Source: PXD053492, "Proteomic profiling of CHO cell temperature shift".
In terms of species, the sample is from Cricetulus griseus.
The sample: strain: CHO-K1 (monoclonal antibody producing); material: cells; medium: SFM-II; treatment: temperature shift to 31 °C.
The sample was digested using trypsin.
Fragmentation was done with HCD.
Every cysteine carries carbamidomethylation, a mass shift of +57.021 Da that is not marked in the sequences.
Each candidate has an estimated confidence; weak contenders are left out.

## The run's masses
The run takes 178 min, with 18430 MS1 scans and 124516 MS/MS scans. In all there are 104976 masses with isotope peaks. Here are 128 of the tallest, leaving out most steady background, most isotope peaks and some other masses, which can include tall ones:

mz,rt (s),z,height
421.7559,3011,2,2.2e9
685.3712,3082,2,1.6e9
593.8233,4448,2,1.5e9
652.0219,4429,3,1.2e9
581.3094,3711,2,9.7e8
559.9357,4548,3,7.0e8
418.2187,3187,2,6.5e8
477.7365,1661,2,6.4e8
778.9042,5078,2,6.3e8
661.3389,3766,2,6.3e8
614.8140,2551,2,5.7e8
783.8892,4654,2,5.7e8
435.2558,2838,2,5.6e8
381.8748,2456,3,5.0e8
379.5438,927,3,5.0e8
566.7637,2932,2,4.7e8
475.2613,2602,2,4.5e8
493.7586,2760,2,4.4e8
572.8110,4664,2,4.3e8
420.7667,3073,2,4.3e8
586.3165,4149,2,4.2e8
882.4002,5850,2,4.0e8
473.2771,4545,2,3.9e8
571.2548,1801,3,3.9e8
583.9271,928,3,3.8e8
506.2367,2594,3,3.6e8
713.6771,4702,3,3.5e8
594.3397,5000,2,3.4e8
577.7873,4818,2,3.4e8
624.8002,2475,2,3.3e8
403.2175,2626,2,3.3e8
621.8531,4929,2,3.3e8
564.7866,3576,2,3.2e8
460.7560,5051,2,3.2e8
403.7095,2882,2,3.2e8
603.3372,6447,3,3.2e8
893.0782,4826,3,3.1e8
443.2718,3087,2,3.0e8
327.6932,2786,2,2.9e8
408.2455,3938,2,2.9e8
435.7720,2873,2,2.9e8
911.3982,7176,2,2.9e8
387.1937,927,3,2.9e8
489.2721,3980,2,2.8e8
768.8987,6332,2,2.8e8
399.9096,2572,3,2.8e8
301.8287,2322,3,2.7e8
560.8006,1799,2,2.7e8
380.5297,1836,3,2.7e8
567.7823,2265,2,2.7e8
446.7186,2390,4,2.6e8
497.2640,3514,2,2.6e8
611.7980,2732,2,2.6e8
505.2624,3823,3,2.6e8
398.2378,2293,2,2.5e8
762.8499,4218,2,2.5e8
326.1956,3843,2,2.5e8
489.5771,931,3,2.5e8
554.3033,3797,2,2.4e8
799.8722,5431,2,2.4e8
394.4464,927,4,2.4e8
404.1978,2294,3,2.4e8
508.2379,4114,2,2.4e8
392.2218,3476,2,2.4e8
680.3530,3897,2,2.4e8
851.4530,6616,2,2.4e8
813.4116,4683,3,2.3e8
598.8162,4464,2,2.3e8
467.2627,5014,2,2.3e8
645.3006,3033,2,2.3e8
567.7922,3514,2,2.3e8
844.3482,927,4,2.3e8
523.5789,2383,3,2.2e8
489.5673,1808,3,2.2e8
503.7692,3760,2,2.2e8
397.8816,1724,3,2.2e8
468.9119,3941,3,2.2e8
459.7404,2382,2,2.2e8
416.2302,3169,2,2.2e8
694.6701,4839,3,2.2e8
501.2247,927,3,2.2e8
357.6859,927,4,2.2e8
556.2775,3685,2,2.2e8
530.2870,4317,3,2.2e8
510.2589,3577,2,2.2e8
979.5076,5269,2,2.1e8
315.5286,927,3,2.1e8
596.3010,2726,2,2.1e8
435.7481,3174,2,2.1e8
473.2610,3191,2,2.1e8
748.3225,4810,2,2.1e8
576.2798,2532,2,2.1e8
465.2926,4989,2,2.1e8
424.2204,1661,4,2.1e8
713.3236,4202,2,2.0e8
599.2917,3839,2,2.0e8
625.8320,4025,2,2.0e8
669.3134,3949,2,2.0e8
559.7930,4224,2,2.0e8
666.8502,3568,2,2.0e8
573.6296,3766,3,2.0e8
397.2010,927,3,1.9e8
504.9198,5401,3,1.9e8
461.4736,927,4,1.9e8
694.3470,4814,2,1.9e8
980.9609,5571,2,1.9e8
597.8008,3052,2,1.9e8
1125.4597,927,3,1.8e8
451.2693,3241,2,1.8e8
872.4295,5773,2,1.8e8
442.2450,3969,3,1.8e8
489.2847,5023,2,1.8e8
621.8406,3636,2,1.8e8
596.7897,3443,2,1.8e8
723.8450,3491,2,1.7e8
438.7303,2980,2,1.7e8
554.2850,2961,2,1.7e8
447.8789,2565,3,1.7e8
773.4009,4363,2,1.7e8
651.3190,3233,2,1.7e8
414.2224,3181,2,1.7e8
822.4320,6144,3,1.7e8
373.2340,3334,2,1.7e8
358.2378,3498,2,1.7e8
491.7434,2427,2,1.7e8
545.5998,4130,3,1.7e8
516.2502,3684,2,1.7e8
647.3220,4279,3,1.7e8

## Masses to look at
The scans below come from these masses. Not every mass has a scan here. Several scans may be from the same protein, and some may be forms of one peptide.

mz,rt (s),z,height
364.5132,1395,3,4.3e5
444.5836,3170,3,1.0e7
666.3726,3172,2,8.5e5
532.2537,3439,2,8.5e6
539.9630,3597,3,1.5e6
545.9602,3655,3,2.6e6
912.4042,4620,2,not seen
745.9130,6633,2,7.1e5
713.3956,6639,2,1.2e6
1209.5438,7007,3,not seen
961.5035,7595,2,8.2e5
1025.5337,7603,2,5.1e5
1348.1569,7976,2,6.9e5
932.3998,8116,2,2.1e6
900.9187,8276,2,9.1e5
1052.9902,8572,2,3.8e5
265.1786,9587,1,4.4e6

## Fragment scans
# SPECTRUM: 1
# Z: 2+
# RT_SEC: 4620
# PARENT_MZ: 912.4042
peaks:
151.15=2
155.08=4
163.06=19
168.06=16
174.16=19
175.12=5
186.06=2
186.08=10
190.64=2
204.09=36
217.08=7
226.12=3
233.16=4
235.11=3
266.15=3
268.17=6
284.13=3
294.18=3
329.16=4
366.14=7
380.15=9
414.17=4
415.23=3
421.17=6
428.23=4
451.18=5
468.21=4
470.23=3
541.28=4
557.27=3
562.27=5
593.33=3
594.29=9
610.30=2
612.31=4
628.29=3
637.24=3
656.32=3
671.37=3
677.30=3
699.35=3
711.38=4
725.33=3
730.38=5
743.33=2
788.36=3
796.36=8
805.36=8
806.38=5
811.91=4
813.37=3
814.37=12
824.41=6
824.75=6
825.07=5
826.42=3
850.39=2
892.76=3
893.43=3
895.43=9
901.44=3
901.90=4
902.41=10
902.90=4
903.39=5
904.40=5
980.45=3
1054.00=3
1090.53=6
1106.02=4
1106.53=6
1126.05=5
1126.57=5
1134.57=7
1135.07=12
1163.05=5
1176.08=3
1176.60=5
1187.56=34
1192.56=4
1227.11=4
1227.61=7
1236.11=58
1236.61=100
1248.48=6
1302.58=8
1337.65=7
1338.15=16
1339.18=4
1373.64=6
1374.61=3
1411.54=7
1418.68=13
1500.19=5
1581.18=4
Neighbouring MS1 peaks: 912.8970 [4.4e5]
Proposed sequence: SEYAADPWVQDQMQR
Posterior probability: 0.99
Peaks accounted for: 175.12 is y(1); 217.08 is b(2); 380.15 is b(3); 451.18 is b(4); 562.27 is y(4); 594.29 is y(9) 2+; 637.24 is b(6); 677.30 is y(5); 805.36 is y(6); 903.39 is p-H2O 2+; 1090.53 is y(8); 1187.56 is y(9); 1302.58 is y(10); 1373.64 is y(11)

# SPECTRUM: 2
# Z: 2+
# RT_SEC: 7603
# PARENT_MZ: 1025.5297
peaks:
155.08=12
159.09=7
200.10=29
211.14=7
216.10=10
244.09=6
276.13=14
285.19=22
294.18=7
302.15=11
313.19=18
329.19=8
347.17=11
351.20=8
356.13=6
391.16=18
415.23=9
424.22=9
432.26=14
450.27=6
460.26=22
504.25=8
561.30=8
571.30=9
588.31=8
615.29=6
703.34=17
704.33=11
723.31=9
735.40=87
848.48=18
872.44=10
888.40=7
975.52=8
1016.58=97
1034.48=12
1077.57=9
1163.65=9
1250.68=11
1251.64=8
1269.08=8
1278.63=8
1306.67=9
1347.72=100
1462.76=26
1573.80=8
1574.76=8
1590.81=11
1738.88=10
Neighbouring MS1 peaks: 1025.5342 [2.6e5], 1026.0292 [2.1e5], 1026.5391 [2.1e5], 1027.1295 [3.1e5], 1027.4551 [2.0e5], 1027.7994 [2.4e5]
Proposed sequence: AGALFQDPSFPALPSSLGFK
Posterior probability: 0.99
Peaks accounted for: 200.10 is b(3); 211.14 is int(LP); 216.10 is int(QD-CO); 244.09 is int(QD); 276.13 is int(FQ); 285.19 is a(4); 294.18 is y(2); 313.19 is b(4); 351.20 is y(3); 391.16 is int(FQD); 432.26 is a(5); 460.26 is b(5); 504.25 is int(LFQD); 588.31 is b(6); 703.34 is b(7); 735.40 is y(7); 848.48 is y(8); 1016.58 is y(10); 1034.48 is b(10); 1163.65 is y(11); 1250.68 is y(12); 1347.72 is y(13); 1462.76 is y(14); 1573.80 is y(15)-NH3; 1590.81 is y(15); 1738.88 is b(18)-H2O

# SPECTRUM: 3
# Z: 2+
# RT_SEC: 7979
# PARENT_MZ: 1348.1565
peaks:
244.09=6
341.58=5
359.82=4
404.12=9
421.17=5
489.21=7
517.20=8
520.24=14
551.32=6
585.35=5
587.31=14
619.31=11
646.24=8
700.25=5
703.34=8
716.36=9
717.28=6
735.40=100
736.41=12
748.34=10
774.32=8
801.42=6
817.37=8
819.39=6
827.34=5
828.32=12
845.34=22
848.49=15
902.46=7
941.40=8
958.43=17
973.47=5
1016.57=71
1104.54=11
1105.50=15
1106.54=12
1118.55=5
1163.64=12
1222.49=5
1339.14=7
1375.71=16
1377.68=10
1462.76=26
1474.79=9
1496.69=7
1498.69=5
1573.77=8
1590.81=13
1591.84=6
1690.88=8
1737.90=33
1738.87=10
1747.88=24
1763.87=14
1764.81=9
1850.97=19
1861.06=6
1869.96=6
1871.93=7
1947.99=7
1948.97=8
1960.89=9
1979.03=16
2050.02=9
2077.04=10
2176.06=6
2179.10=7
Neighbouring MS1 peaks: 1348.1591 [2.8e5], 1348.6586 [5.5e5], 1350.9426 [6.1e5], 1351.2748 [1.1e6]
Relative to scan 2, this peptide measures about 645.25 Da heavier. Shared peaks include that scan's y(7), y(8), y(10), y(11), y(14) and y(15). Shifted by that mass: scan 2's b(3) to 845.34 (b(8) here), b(4) to 958.43 (b(9) here), b(5) to 1105.50 (b(10) here).
Proposed sequence: NECLEAGALFQDPSFPALPSSLGFK
Posterior probability: 0.99
Peaks accounted for: 244.09 is b(2); 404.12 is b(3); 517.20 is b(4); 551.32 is y(5); 646.24 is b(5); 700.25 is b(6)-NH3; 717.28 is b(6); 735.40 is y(7); 774.32 is b(7); 827.34 is b(8)-H2O; 828.32 is b(8)-NH3; 845.34 is b(8); 848.49 is y(8); 941.40 is b(9)-NH3; 958.43 is b(9); 1016.57 is y(10); 1105.50 is b(10); 1163.64 is y(11); 1339.14 is p-H2O 2+; 1462.76 is y(14); 1573.77 is y(15)-NH3; 1590.81 is y(15); 1737.90 is y(16); 1850.97 is y(17); 1960.89 is b(18); 1979.03 is y(19); 2050.02 is y(20); 2179.10 is y(21)

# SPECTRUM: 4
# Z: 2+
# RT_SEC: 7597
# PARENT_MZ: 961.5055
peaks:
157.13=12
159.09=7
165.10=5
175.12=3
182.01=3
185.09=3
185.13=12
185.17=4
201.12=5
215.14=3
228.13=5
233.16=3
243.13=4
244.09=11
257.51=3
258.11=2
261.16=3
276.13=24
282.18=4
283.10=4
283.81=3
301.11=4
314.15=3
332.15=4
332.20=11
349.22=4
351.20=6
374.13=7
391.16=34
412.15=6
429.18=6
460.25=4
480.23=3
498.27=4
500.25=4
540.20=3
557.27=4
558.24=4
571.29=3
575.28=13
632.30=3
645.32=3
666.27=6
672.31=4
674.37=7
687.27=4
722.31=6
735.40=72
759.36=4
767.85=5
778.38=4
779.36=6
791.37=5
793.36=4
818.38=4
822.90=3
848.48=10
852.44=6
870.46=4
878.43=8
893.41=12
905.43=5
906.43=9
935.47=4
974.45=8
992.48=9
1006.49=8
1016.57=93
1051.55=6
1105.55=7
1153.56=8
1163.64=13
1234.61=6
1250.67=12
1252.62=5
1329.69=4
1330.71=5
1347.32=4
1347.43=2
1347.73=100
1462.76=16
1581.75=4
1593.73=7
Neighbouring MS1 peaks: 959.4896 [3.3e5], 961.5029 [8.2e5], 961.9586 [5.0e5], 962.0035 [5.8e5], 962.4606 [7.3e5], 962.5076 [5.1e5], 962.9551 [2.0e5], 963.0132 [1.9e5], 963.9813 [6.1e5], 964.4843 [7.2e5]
Compared with scan 2, this peptide measures about 128.05 Da lighter. Shared peaks include that scan's y(3), y(7), y(8), y(10), y(11), y(12), y(13) and y(14). Shifted by that mass: that scan's b(5) to 332.20 (b(3) here), b(6) to 460.25 (b(4) here), b(7) to 575.28 (b(5) here), b(10) to 906.43 (b(8) here).
Proposed sequence: ALFQDPSFPALPSSLGFK
Posterior probability: 0.99
Peaks accounted for: 157.13 is a(2); 185.09 is int(PS); 185.13 is b(2); 201.12 is int(SL); 233.16 is int(LF-CO); 244.09 is int(QD); 261.16 is int(LF); 276.13 is int(FQ); 282.18 is int(PAL); 332.20 is b(3); 351.20 is y(3); 391.16 is int(FQD); 460.25 is b(4); 500.25 is int(PSFPA); 557.27 is b(5)-H2O; 575.28 is b(5); 674.37 is y(13) 2+; 735.40 is y(7); 759.36 is b(7); 848.48 is y(8); 906.43 is b(8); 1016.57 is y(10); 1163.64 is y(11); 1250.67 is y(12); 1330.71 is y(13)-NH3; 1347.73 is y(13); 1462.76 is y(14)

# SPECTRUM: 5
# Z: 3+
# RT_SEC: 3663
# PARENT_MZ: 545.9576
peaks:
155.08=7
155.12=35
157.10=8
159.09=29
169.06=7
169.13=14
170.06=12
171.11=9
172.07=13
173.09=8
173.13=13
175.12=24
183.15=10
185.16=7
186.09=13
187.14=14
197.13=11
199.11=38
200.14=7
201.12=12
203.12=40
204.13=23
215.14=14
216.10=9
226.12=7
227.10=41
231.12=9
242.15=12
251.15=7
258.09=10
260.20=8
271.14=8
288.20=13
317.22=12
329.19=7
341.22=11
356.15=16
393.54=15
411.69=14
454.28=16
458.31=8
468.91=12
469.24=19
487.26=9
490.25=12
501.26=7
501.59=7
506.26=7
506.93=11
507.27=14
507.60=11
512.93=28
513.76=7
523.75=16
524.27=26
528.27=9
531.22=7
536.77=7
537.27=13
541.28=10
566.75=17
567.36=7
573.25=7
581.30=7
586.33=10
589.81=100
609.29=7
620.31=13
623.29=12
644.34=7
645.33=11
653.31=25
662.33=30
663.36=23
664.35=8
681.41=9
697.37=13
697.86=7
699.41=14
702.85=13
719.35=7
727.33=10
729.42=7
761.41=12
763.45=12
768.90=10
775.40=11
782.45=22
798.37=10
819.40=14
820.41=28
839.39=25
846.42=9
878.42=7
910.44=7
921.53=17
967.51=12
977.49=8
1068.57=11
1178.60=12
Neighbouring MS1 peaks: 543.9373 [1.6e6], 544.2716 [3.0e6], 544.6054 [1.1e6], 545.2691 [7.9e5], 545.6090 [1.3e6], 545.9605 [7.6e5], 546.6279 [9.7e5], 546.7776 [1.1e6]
Proposed sequence: VPEELTGQTNIHLGK
Posterior probability: 0.90
Peaks accounted for: 169.13 is a(2); 197.13 is b(2); 204.13 is y(2); 317.22 is y(3); 454.28 is y(4); 512.93 is y(14) 3+; 567.36 is y(5); 681.41 is y(6); 768.90 is y(14) 2+; 782.45 is y(7); 1068.57 is y(10)

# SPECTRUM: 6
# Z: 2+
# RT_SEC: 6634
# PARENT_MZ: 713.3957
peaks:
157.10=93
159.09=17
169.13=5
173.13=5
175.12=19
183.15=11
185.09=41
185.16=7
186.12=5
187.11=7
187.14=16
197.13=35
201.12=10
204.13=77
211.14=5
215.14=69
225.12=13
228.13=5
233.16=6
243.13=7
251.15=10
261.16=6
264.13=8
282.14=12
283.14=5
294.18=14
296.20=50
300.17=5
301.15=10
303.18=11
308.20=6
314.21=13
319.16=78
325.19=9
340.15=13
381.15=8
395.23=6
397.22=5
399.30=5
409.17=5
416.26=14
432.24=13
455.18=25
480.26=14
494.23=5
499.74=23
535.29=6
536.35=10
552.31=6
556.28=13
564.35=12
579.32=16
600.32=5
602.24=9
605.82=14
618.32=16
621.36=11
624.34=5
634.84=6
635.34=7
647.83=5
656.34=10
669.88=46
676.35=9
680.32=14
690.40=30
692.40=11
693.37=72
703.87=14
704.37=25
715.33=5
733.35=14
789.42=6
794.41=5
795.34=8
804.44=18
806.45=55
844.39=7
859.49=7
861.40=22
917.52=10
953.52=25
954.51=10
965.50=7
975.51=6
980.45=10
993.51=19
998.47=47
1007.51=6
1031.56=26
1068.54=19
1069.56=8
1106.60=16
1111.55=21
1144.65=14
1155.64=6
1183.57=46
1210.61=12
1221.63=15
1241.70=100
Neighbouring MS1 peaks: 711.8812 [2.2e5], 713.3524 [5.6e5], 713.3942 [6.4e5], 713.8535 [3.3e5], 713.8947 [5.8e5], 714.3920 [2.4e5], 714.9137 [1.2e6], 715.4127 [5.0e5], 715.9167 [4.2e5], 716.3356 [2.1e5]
Proposed sequence: SPPLNLNPLWFK
Posterior probability: 0.99
Peaks accounted for: 157.10 is a(2); 159.09 is immonium W; 185.09 is b(2); 264.13 is b(3)-H2O; 282.14 is b(3); 294.18 is y(2); 308.20 is int(PPL); 325.19 is int(PLN); 395.23 is b(4); 480.26 is y(3); 552.31 is int(PLNLN); 621.36 is y(10) 2+; 669.88 is y(11) 2+; 690.40 is y(5); 804.44 is y(6); 917.52 is y(7); 1031.56 is y(8); 1144.65 is y(9); 1241.70 is y(10)

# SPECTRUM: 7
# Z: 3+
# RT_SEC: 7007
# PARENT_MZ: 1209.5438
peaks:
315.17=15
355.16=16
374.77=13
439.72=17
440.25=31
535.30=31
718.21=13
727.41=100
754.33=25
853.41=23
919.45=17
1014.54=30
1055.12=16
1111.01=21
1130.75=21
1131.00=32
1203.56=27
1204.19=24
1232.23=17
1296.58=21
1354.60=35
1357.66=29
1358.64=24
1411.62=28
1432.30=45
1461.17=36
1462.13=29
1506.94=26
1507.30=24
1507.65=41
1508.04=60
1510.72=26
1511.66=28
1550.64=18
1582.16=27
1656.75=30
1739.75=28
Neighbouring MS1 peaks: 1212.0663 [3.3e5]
Proposed sequence: KADYQVVDDEIEANVEEIEANEEDIDDGFRR at M+1
Posterior probability: 0.85
Alternative assignments: KADYQ[Deamidated]VVDDEIEANVEEIEANEEDIDDGFRR (confidence 0.05)
Either deamidation, or the instrument picked a heavier isotope.
Peaks accounted for (first sequence): 315.17 is b(3); 439.72 is y(7) 2+; 535.30 is y(4); 919.45 is b(8); 1111.01 is y(19) 2+; 1203.56 is p-NH3 3+; 1296.58 is y(22) 2+; 1411.62 is y(24) 2+; 1461.17 is y(25) 2+

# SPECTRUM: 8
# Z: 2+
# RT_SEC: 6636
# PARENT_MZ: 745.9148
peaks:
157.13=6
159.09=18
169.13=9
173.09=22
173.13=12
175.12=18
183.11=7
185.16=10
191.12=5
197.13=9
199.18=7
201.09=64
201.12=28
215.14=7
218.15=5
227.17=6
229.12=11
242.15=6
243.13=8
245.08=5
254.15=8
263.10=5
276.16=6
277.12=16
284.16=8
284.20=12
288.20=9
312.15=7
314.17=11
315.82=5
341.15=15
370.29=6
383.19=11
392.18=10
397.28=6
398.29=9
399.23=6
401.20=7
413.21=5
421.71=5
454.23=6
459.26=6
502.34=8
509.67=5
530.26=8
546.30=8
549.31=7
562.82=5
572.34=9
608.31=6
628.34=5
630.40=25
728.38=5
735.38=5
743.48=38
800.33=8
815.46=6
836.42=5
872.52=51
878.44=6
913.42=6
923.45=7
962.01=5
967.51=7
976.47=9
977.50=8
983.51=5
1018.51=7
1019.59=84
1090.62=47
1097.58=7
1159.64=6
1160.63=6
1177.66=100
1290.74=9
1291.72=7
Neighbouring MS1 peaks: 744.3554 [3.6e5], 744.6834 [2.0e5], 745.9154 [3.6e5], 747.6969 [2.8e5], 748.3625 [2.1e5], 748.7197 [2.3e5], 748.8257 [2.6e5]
Proposed sequence: AEISAFELQTILR
Posterior probability: 0.99
Peaks accounted for: 173.09 is a(2); 173.13 is int(IS-CO); 175.12 is y(1); 183.11 is int(IS-H2O); 197.13 is int(TI-H2O); 199.18 is int(IL-CO); 201.09 is b(2); 201.12 is int(IS); 215.14 is int(TI); 227.17 is int(IL); 242.15 is int(LQ); 243.13 is int(EI); 277.12 is int(FE); 288.20 is y(2); 314.17 is b(3); 383.19 is b(4)-H2O; 401.20 is b(4); 454.23 is b(5)-H2O; 502.34 is y(4); 630.40 is y(5); 743.48 is y(6); 872.52 is y(7); 1019.59 is y(8); 1090.62 is y(9); 1159.64 is y(10)-H2O; 1160.63 is y(10)-NH3; 1177.66 is y(10); 1290.74 is y(11)

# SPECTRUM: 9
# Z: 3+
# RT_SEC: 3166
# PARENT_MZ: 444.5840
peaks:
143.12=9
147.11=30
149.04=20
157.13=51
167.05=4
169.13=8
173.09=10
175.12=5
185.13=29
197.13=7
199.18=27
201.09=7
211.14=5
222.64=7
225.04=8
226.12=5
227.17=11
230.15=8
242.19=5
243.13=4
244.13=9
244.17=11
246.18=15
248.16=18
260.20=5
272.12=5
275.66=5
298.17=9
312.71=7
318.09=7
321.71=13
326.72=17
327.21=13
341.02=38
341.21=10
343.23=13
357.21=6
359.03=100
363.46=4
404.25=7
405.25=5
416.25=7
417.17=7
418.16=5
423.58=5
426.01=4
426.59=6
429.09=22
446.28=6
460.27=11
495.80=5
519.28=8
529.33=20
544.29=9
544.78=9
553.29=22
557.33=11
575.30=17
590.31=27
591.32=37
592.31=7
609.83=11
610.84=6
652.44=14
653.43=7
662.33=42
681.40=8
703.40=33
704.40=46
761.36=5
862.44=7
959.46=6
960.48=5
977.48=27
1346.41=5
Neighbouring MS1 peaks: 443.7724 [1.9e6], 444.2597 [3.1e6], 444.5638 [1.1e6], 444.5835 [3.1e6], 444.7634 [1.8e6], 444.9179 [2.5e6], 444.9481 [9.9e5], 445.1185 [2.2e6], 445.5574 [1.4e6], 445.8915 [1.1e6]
Proposed sequence: ILKDSLSDDVVK
Posterior probability: 0.99
Peaks accounted for: 147.11 is y(1); 169.13 is b(3)-H2O 2+; 199.18 is a(2); 227.17 is b(2); 246.18 is y(2); 318.09 is int(SDD); 357.21 is int(LKD); 460.27 is y(4); 529.33 is a(5); 544.29 is y(10)-H2O 2+; 553.29 is y(10) 2+; 557.33 is b(5); 575.30 is y(5); 609.83 is y(11) 2+; 662.33 is y(6); 862.44 is y(8); 959.46 is y(9)-H2O; 977.48 is y(9)
Further peaks fit a co-eluting peptide: ALIADSGLK [z=2] - 185.13 is b(2); 260.20 is y(2); 404.25 is y(4); 519.28 is y(5); 590.31 is y(6); 703.40 is y(7)

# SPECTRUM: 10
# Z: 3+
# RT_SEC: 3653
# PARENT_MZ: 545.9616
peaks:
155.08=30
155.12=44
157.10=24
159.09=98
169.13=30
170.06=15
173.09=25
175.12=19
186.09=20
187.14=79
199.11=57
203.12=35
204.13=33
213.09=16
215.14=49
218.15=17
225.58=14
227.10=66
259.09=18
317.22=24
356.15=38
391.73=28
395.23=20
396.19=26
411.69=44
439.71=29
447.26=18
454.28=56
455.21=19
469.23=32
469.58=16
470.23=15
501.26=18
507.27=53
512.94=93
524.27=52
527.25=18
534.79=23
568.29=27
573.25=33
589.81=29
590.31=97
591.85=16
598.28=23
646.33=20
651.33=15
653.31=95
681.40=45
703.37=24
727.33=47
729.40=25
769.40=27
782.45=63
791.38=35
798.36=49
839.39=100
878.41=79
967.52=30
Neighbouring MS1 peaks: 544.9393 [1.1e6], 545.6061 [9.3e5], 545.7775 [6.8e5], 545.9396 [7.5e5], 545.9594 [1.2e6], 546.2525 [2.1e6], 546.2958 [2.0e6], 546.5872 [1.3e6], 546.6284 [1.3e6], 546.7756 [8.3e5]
The same precursor as scan 5 and at about the same time. Shared peaks include scan 5's y(2), y(3), y(4), y(6), y(7) and y(14) 3+.
Proposed sequence: VPEELTGQTNIHLGK
Posterior probability: 0.99
Peaks accounted for: 169.13 is a(2); 204.13 is y(2); 317.22 is y(3); 391.73 is y(7) 2+; 454.28 is y(4); 455.21 is b(4); 512.94 is y(14) 3+; 534.79 is y(10) 2+; 568.29 is b(5); 651.33 is b(6)-H2O; 681.40 is y(6); 782.45 is y(7); 967.52 is y(9)

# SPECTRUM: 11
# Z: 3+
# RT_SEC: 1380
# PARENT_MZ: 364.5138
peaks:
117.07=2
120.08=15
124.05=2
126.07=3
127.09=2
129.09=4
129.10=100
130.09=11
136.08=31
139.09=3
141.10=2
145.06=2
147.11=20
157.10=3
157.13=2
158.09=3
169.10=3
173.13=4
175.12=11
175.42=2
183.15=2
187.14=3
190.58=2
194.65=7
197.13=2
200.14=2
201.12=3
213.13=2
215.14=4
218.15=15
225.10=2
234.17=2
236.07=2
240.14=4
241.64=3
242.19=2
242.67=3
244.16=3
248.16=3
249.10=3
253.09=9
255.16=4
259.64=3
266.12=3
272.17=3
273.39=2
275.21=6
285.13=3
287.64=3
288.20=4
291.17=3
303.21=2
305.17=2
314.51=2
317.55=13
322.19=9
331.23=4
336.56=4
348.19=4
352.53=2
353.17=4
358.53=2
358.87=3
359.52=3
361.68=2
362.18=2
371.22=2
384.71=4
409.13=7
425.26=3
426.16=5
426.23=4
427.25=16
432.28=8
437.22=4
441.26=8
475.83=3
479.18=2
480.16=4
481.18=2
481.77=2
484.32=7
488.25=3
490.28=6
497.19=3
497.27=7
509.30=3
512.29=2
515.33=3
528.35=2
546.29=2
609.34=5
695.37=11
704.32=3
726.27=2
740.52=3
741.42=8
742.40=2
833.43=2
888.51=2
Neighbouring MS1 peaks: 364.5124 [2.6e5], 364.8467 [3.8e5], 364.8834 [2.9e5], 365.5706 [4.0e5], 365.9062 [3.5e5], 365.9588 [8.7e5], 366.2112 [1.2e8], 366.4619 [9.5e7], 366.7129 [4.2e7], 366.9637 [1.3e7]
Proposed sequence: QHCAYTIAK
Posterior probability: 0.99
Peaks accounted for: 129.10 is y(1)-H2O; 130.09 is y(1)-NH3; 136.08 is immonium Y; 147.11 is y(1); 200.14 is y(2)-H2O; 201.12 is y(2)-NH3; 218.15 is y(2); 249.10 is b(4) 2+; 266.12 is b(2); 331.23 is y(3); 409.13 is b(3)-NH3; 426.16 is b(3); 432.28 is y(4); 479.18 is b(4)-H2O; 480.16 is b(4)-NH3; 497.19 is b(4)

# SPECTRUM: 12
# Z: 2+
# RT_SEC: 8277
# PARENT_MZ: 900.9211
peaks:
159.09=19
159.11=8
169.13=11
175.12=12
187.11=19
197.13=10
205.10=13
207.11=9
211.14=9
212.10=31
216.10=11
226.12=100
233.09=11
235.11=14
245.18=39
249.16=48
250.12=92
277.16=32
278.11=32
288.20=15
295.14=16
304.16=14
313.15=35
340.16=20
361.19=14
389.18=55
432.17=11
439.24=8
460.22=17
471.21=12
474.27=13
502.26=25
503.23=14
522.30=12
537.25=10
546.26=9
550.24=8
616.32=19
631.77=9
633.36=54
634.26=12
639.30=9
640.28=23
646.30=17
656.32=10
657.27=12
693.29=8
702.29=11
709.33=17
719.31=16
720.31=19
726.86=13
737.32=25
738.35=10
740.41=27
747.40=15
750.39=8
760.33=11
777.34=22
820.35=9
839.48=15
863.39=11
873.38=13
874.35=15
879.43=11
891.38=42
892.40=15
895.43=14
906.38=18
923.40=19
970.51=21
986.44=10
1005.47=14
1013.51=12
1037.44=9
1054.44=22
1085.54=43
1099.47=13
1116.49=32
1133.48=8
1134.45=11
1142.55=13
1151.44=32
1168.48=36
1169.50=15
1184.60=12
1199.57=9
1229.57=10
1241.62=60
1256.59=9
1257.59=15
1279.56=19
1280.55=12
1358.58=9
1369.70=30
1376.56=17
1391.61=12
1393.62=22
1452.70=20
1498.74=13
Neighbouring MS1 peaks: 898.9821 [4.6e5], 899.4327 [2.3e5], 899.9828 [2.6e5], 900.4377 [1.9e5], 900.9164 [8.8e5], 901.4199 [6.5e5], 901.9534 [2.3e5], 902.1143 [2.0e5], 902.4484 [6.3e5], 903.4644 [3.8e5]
Proposed sequence: NYPNTFWMNPQYLI
Posterior probability: 0.99
Peaks accounted for: 159.09 is immonium W; 245.18 is y(2); 250.12 is a(2); 278.11 is b(2); 295.14 is int(PNT-H2O); 313.15 is int(PNT); 340.16 is int(NPQ); 389.18 is int(PQY); 432.17 is int(WMN); 460.22 is int(PNTF); 471.21 is b(4)-H2O; 502.26 is int(PQYL); 503.23 is int(NPQY); 633.36 is y(5); 646.30 is int(PNTFW); 709.33 is a(6); 719.31 is b(6)-H2O; 720.31 is b(6)-NH3; 737.32 is b(6); 747.40 is y(6); 777.34 is int(PNTFWM); 892.40 is p-NH3 2+; 906.38 is b(7)-NH3; 923.40 is b(7); 1037.44 is b(8)-NH3; 1054.44 is b(8); 1151.44 is b(9)-NH3; 1168.48 is b(9); 1376.56 is b(11)-NH3; 1393.62 is b(11)

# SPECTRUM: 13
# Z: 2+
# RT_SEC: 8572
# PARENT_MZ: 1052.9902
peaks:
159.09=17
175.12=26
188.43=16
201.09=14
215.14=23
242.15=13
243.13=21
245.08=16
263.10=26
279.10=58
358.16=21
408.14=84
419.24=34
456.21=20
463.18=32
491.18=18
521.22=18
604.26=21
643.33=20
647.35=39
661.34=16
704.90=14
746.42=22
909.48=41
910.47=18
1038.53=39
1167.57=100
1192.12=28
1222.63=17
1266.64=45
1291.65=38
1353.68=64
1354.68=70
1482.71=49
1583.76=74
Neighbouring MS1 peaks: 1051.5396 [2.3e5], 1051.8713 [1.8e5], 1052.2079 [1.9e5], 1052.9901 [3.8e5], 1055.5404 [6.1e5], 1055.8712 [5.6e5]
Proposed sequence: YDELTESVEEYVLDMLR at M+1
Posterior probability: 0.99
Peaks accounted for: 175.12 is y(1); 215.14 is int(LT); 243.13 is int(EL); 245.08 is int(DE); 279.10 is b(2); 358.16 is int(DEL); 408.14 is b(3); 419.24 is y(3); 521.22 is b(4); 604.26 is b(5)-H2O; 647.35 is y(5); 746.42 is y(6); 909.48 is y(7); 1038.53 is y(8); 1167.57 is y(9); 1266.64 is y(10); 1353.68 is y(11); 1354.68 is y(11) isotope; 1482.71 is y(12); 1583.76 is y(13)

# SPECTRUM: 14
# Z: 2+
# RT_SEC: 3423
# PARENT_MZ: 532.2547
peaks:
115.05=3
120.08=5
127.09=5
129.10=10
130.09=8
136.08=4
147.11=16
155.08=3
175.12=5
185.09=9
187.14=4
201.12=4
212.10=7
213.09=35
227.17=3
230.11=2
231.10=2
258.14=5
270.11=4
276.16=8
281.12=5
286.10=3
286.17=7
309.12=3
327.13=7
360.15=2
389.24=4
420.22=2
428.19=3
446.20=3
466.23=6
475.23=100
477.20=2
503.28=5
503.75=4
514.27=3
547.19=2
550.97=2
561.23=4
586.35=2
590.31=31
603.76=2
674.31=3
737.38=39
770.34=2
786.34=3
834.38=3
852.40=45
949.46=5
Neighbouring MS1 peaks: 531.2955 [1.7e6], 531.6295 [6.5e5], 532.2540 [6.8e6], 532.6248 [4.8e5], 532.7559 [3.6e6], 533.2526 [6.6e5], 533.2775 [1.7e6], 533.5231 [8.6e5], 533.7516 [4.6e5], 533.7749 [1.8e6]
Proposed sequence: GGPDFSNLEK
Posterior probability: 0.95
Peaks accounted for: 115.05 is b(2); 120.08 is immonium F; 127.09 is int(GP-CO); 129.10 is y(1)-H2O; 130.09 is y(1)-NH3; 147.11 is y(1); 155.08 is int(GP); 185.09 is int(PD-CO); 212.10 is b(3); 213.09 is int(PD); 258.14 is y(2)-H2O; 270.11 is int(GPD); 276.16 is y(2); 309.12 is b(4)-H2O; 327.13 is b(4); 360.15 is int(PDF); 389.24 is y(3); 466.23 is y(8)-H2O 2+; 475.23 is y(8) 2+; 503.28 is y(4); 503.75 is y(9) 2+; 561.23 is b(6); 590.31 is y(5); 674.31 is int(PDFSNL); 737.38 is y(6); 770.34 is b(8)-H2O; 834.38 is y(7)-H2O; 852.40 is y(7); 949.46 is y(8)

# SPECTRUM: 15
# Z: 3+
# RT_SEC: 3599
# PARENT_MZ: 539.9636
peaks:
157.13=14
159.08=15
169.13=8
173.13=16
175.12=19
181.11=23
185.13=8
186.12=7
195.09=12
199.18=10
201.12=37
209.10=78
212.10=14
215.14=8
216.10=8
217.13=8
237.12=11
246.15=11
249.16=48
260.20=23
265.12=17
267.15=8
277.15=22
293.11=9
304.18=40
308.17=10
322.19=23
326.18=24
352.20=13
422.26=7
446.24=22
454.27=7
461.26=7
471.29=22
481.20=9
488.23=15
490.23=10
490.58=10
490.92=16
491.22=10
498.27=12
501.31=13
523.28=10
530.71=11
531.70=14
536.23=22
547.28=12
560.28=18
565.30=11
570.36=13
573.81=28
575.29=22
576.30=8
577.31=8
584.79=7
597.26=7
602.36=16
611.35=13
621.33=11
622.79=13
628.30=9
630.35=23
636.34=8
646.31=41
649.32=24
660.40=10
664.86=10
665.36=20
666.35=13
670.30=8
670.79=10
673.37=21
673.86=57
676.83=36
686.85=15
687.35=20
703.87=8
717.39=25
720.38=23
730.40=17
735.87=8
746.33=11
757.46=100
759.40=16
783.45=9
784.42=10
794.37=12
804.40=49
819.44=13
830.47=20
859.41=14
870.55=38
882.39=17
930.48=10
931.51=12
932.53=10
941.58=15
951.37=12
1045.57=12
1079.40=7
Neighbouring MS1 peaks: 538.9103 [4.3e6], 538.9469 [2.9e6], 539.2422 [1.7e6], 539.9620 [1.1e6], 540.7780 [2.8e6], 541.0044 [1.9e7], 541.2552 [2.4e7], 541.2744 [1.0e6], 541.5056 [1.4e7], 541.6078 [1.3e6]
Proposed sequence: SAISLTNTLDTPTKR
Posterior probability: 0.99
Peaks accounted for: 159.08 is b(2); 175.12 is y(1); 454.27 is b(5)-H2O; 501.31 is y(4); 523.28 is y(9) 2+; 565.30 is y(10)-NH3 2+; 573.81 is y(10) 2+; 602.36 is y(5); 630.35 is y(11) 2+; 664.86 is y(12)-H2O 2+; 665.36 is y(12)-NH3 2+; 673.86 is y(12) 2+; 717.39 is y(6); 730.40 is y(13) 2+; 830.47 is y(7); 931.51 is y(8); 1045.57 is y(9)

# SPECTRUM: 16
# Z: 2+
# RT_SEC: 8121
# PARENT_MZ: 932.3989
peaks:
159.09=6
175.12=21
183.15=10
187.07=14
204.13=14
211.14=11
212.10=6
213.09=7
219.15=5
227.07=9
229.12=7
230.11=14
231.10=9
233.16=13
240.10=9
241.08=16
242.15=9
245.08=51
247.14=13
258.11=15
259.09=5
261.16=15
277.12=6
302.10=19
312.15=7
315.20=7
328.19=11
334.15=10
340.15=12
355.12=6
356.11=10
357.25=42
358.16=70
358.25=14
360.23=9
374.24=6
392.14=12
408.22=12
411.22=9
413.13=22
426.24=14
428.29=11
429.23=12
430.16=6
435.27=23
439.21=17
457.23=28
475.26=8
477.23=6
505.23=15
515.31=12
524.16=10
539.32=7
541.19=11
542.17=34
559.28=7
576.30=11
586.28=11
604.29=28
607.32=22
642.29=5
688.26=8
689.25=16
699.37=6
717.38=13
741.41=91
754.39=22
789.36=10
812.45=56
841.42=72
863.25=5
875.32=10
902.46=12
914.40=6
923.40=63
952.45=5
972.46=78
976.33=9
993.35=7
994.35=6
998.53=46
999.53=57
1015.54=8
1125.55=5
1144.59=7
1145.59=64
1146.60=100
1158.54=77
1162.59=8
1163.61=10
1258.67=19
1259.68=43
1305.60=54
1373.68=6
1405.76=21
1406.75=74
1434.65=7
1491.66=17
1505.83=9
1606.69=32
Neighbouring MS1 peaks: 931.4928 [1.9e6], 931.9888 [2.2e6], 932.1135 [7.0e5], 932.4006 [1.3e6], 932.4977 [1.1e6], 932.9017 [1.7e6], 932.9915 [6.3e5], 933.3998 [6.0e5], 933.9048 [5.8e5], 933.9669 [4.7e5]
Proposed sequence: QEDGEFWMSFGDFLR
Posterior probability: 0.99
Peaks accounted for: 159.09 is immonium W; 175.12 is y(1); 230.11 is a(2); 240.10 is b(2)-H2O; 241.08 is b(2)-NH3; 258.11 is b(2); 302.10 is int(EDG); 355.12 is b(3)-H2O; 356.11 is b(3)-NH3; 413.13 is b(4)-NH3; 430.16 is b(4); 435.27 is y(3); 541.19 is b(5)-H2O; 542.17 is b(5)-NH3; 607.32 is y(5); 688.26 is b(6)-H2O; 689.25 is b(6)-NH3; 754.39 is y(6); 841.42 is y(7); 875.32 is b(7)-NH3; 923.40 is p-H2O 2+; 972.46 is y(8); 1158.54 is y(9); 1305.60 is y(10); 1434.65 is y(11); 1491.66 is y(12); 1606.69 is y(13)
Further peaks fit a co-eluting peptide: EDLVFIFWAPESAPLK [z=2] - 245.08 is b(2); 357.25 is y(3); 358.16 is b(3); 428.29 is y(4); 457.23 is b(4); 515.31 is y(5); 604.29 is b(5); 717.38 is b(6); 741.41 is y(7); 812.45 is y(8); 998.53 is y(9); 1145.59 is y(10)

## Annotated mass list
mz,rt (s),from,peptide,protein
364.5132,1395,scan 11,QHCAYTIAK,Hydroxysteroid dehydrogenase-like protein 2 (G3HPK0)
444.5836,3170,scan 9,ILKDSLSDDVVK,Hydroxysteroid dehydrogenase-like protein 2 (G3HPK0)
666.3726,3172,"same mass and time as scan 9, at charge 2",ILKDSLSDDVVK,Hydroxysteroid dehydrogenase-like protein 2 (G3HPK0)
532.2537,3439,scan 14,GGPDFSNLEK,Nudcd2
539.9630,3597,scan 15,SAISLTNTLDTPTKR,Hydroxysteroid dehydrogenase-like protein 2 (G3HPK0)
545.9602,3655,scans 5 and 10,VPEELTGQTNIHLGK,Capn2
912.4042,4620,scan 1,SEYAADPWVQDQMQR,Nudcd2
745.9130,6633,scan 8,AEISAFELQTILR,Capn2
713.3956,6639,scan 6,SPPLNLNPLWFK,Hydroxysteroid dehydrogenase-like protein 2 (G3HPK0)
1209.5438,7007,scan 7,KADYQVVDDEIEANVEEIEANEEDIDDGFRR at M+1,Capn2
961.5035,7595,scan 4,ALFQDPSFPALPSSLGFK,Capn2
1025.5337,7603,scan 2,AGALFQDPSFPALPSSLGFK,Capn2
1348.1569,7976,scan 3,NECLEAGALFQDPSFPALPSSLGFK,Capn2
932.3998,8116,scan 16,QEDGEFWMSFGDFLR,Capn2
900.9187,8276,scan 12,NYPNTFWMNPQYLI,Capn2
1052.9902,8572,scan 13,YDELTESVEEYVLDMLR at M+1,Integrator complex subunit 1 (A0A061I5S7)
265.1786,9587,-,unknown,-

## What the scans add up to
- Scans 1 and 14: 2 peptides of NudC domain-containing protein 2 (Nudcd2, A0A061HZY1). These scans cover residues 106-120 and 148-157 of its 157 residues.
- Scans 2, 3, 4, 5, 7, 8, 10, 12 and 16: 8 peptides of Calpain-2 catalytic subunit (Capn2, A0A9J7GZ09). These scans cover residues 37-61, 319-333, 376-389, 436-450, 506-536 and 546-558 of its 705 residues.
- Scans 6, 9, 11 and 15: 4 peptides of Hydroxysteroid dehydrogenase-like protein 2 (I79_012714, G3HPK0). These scans cover residues 103-117, 152-172 and 413-424 of its 515 residues.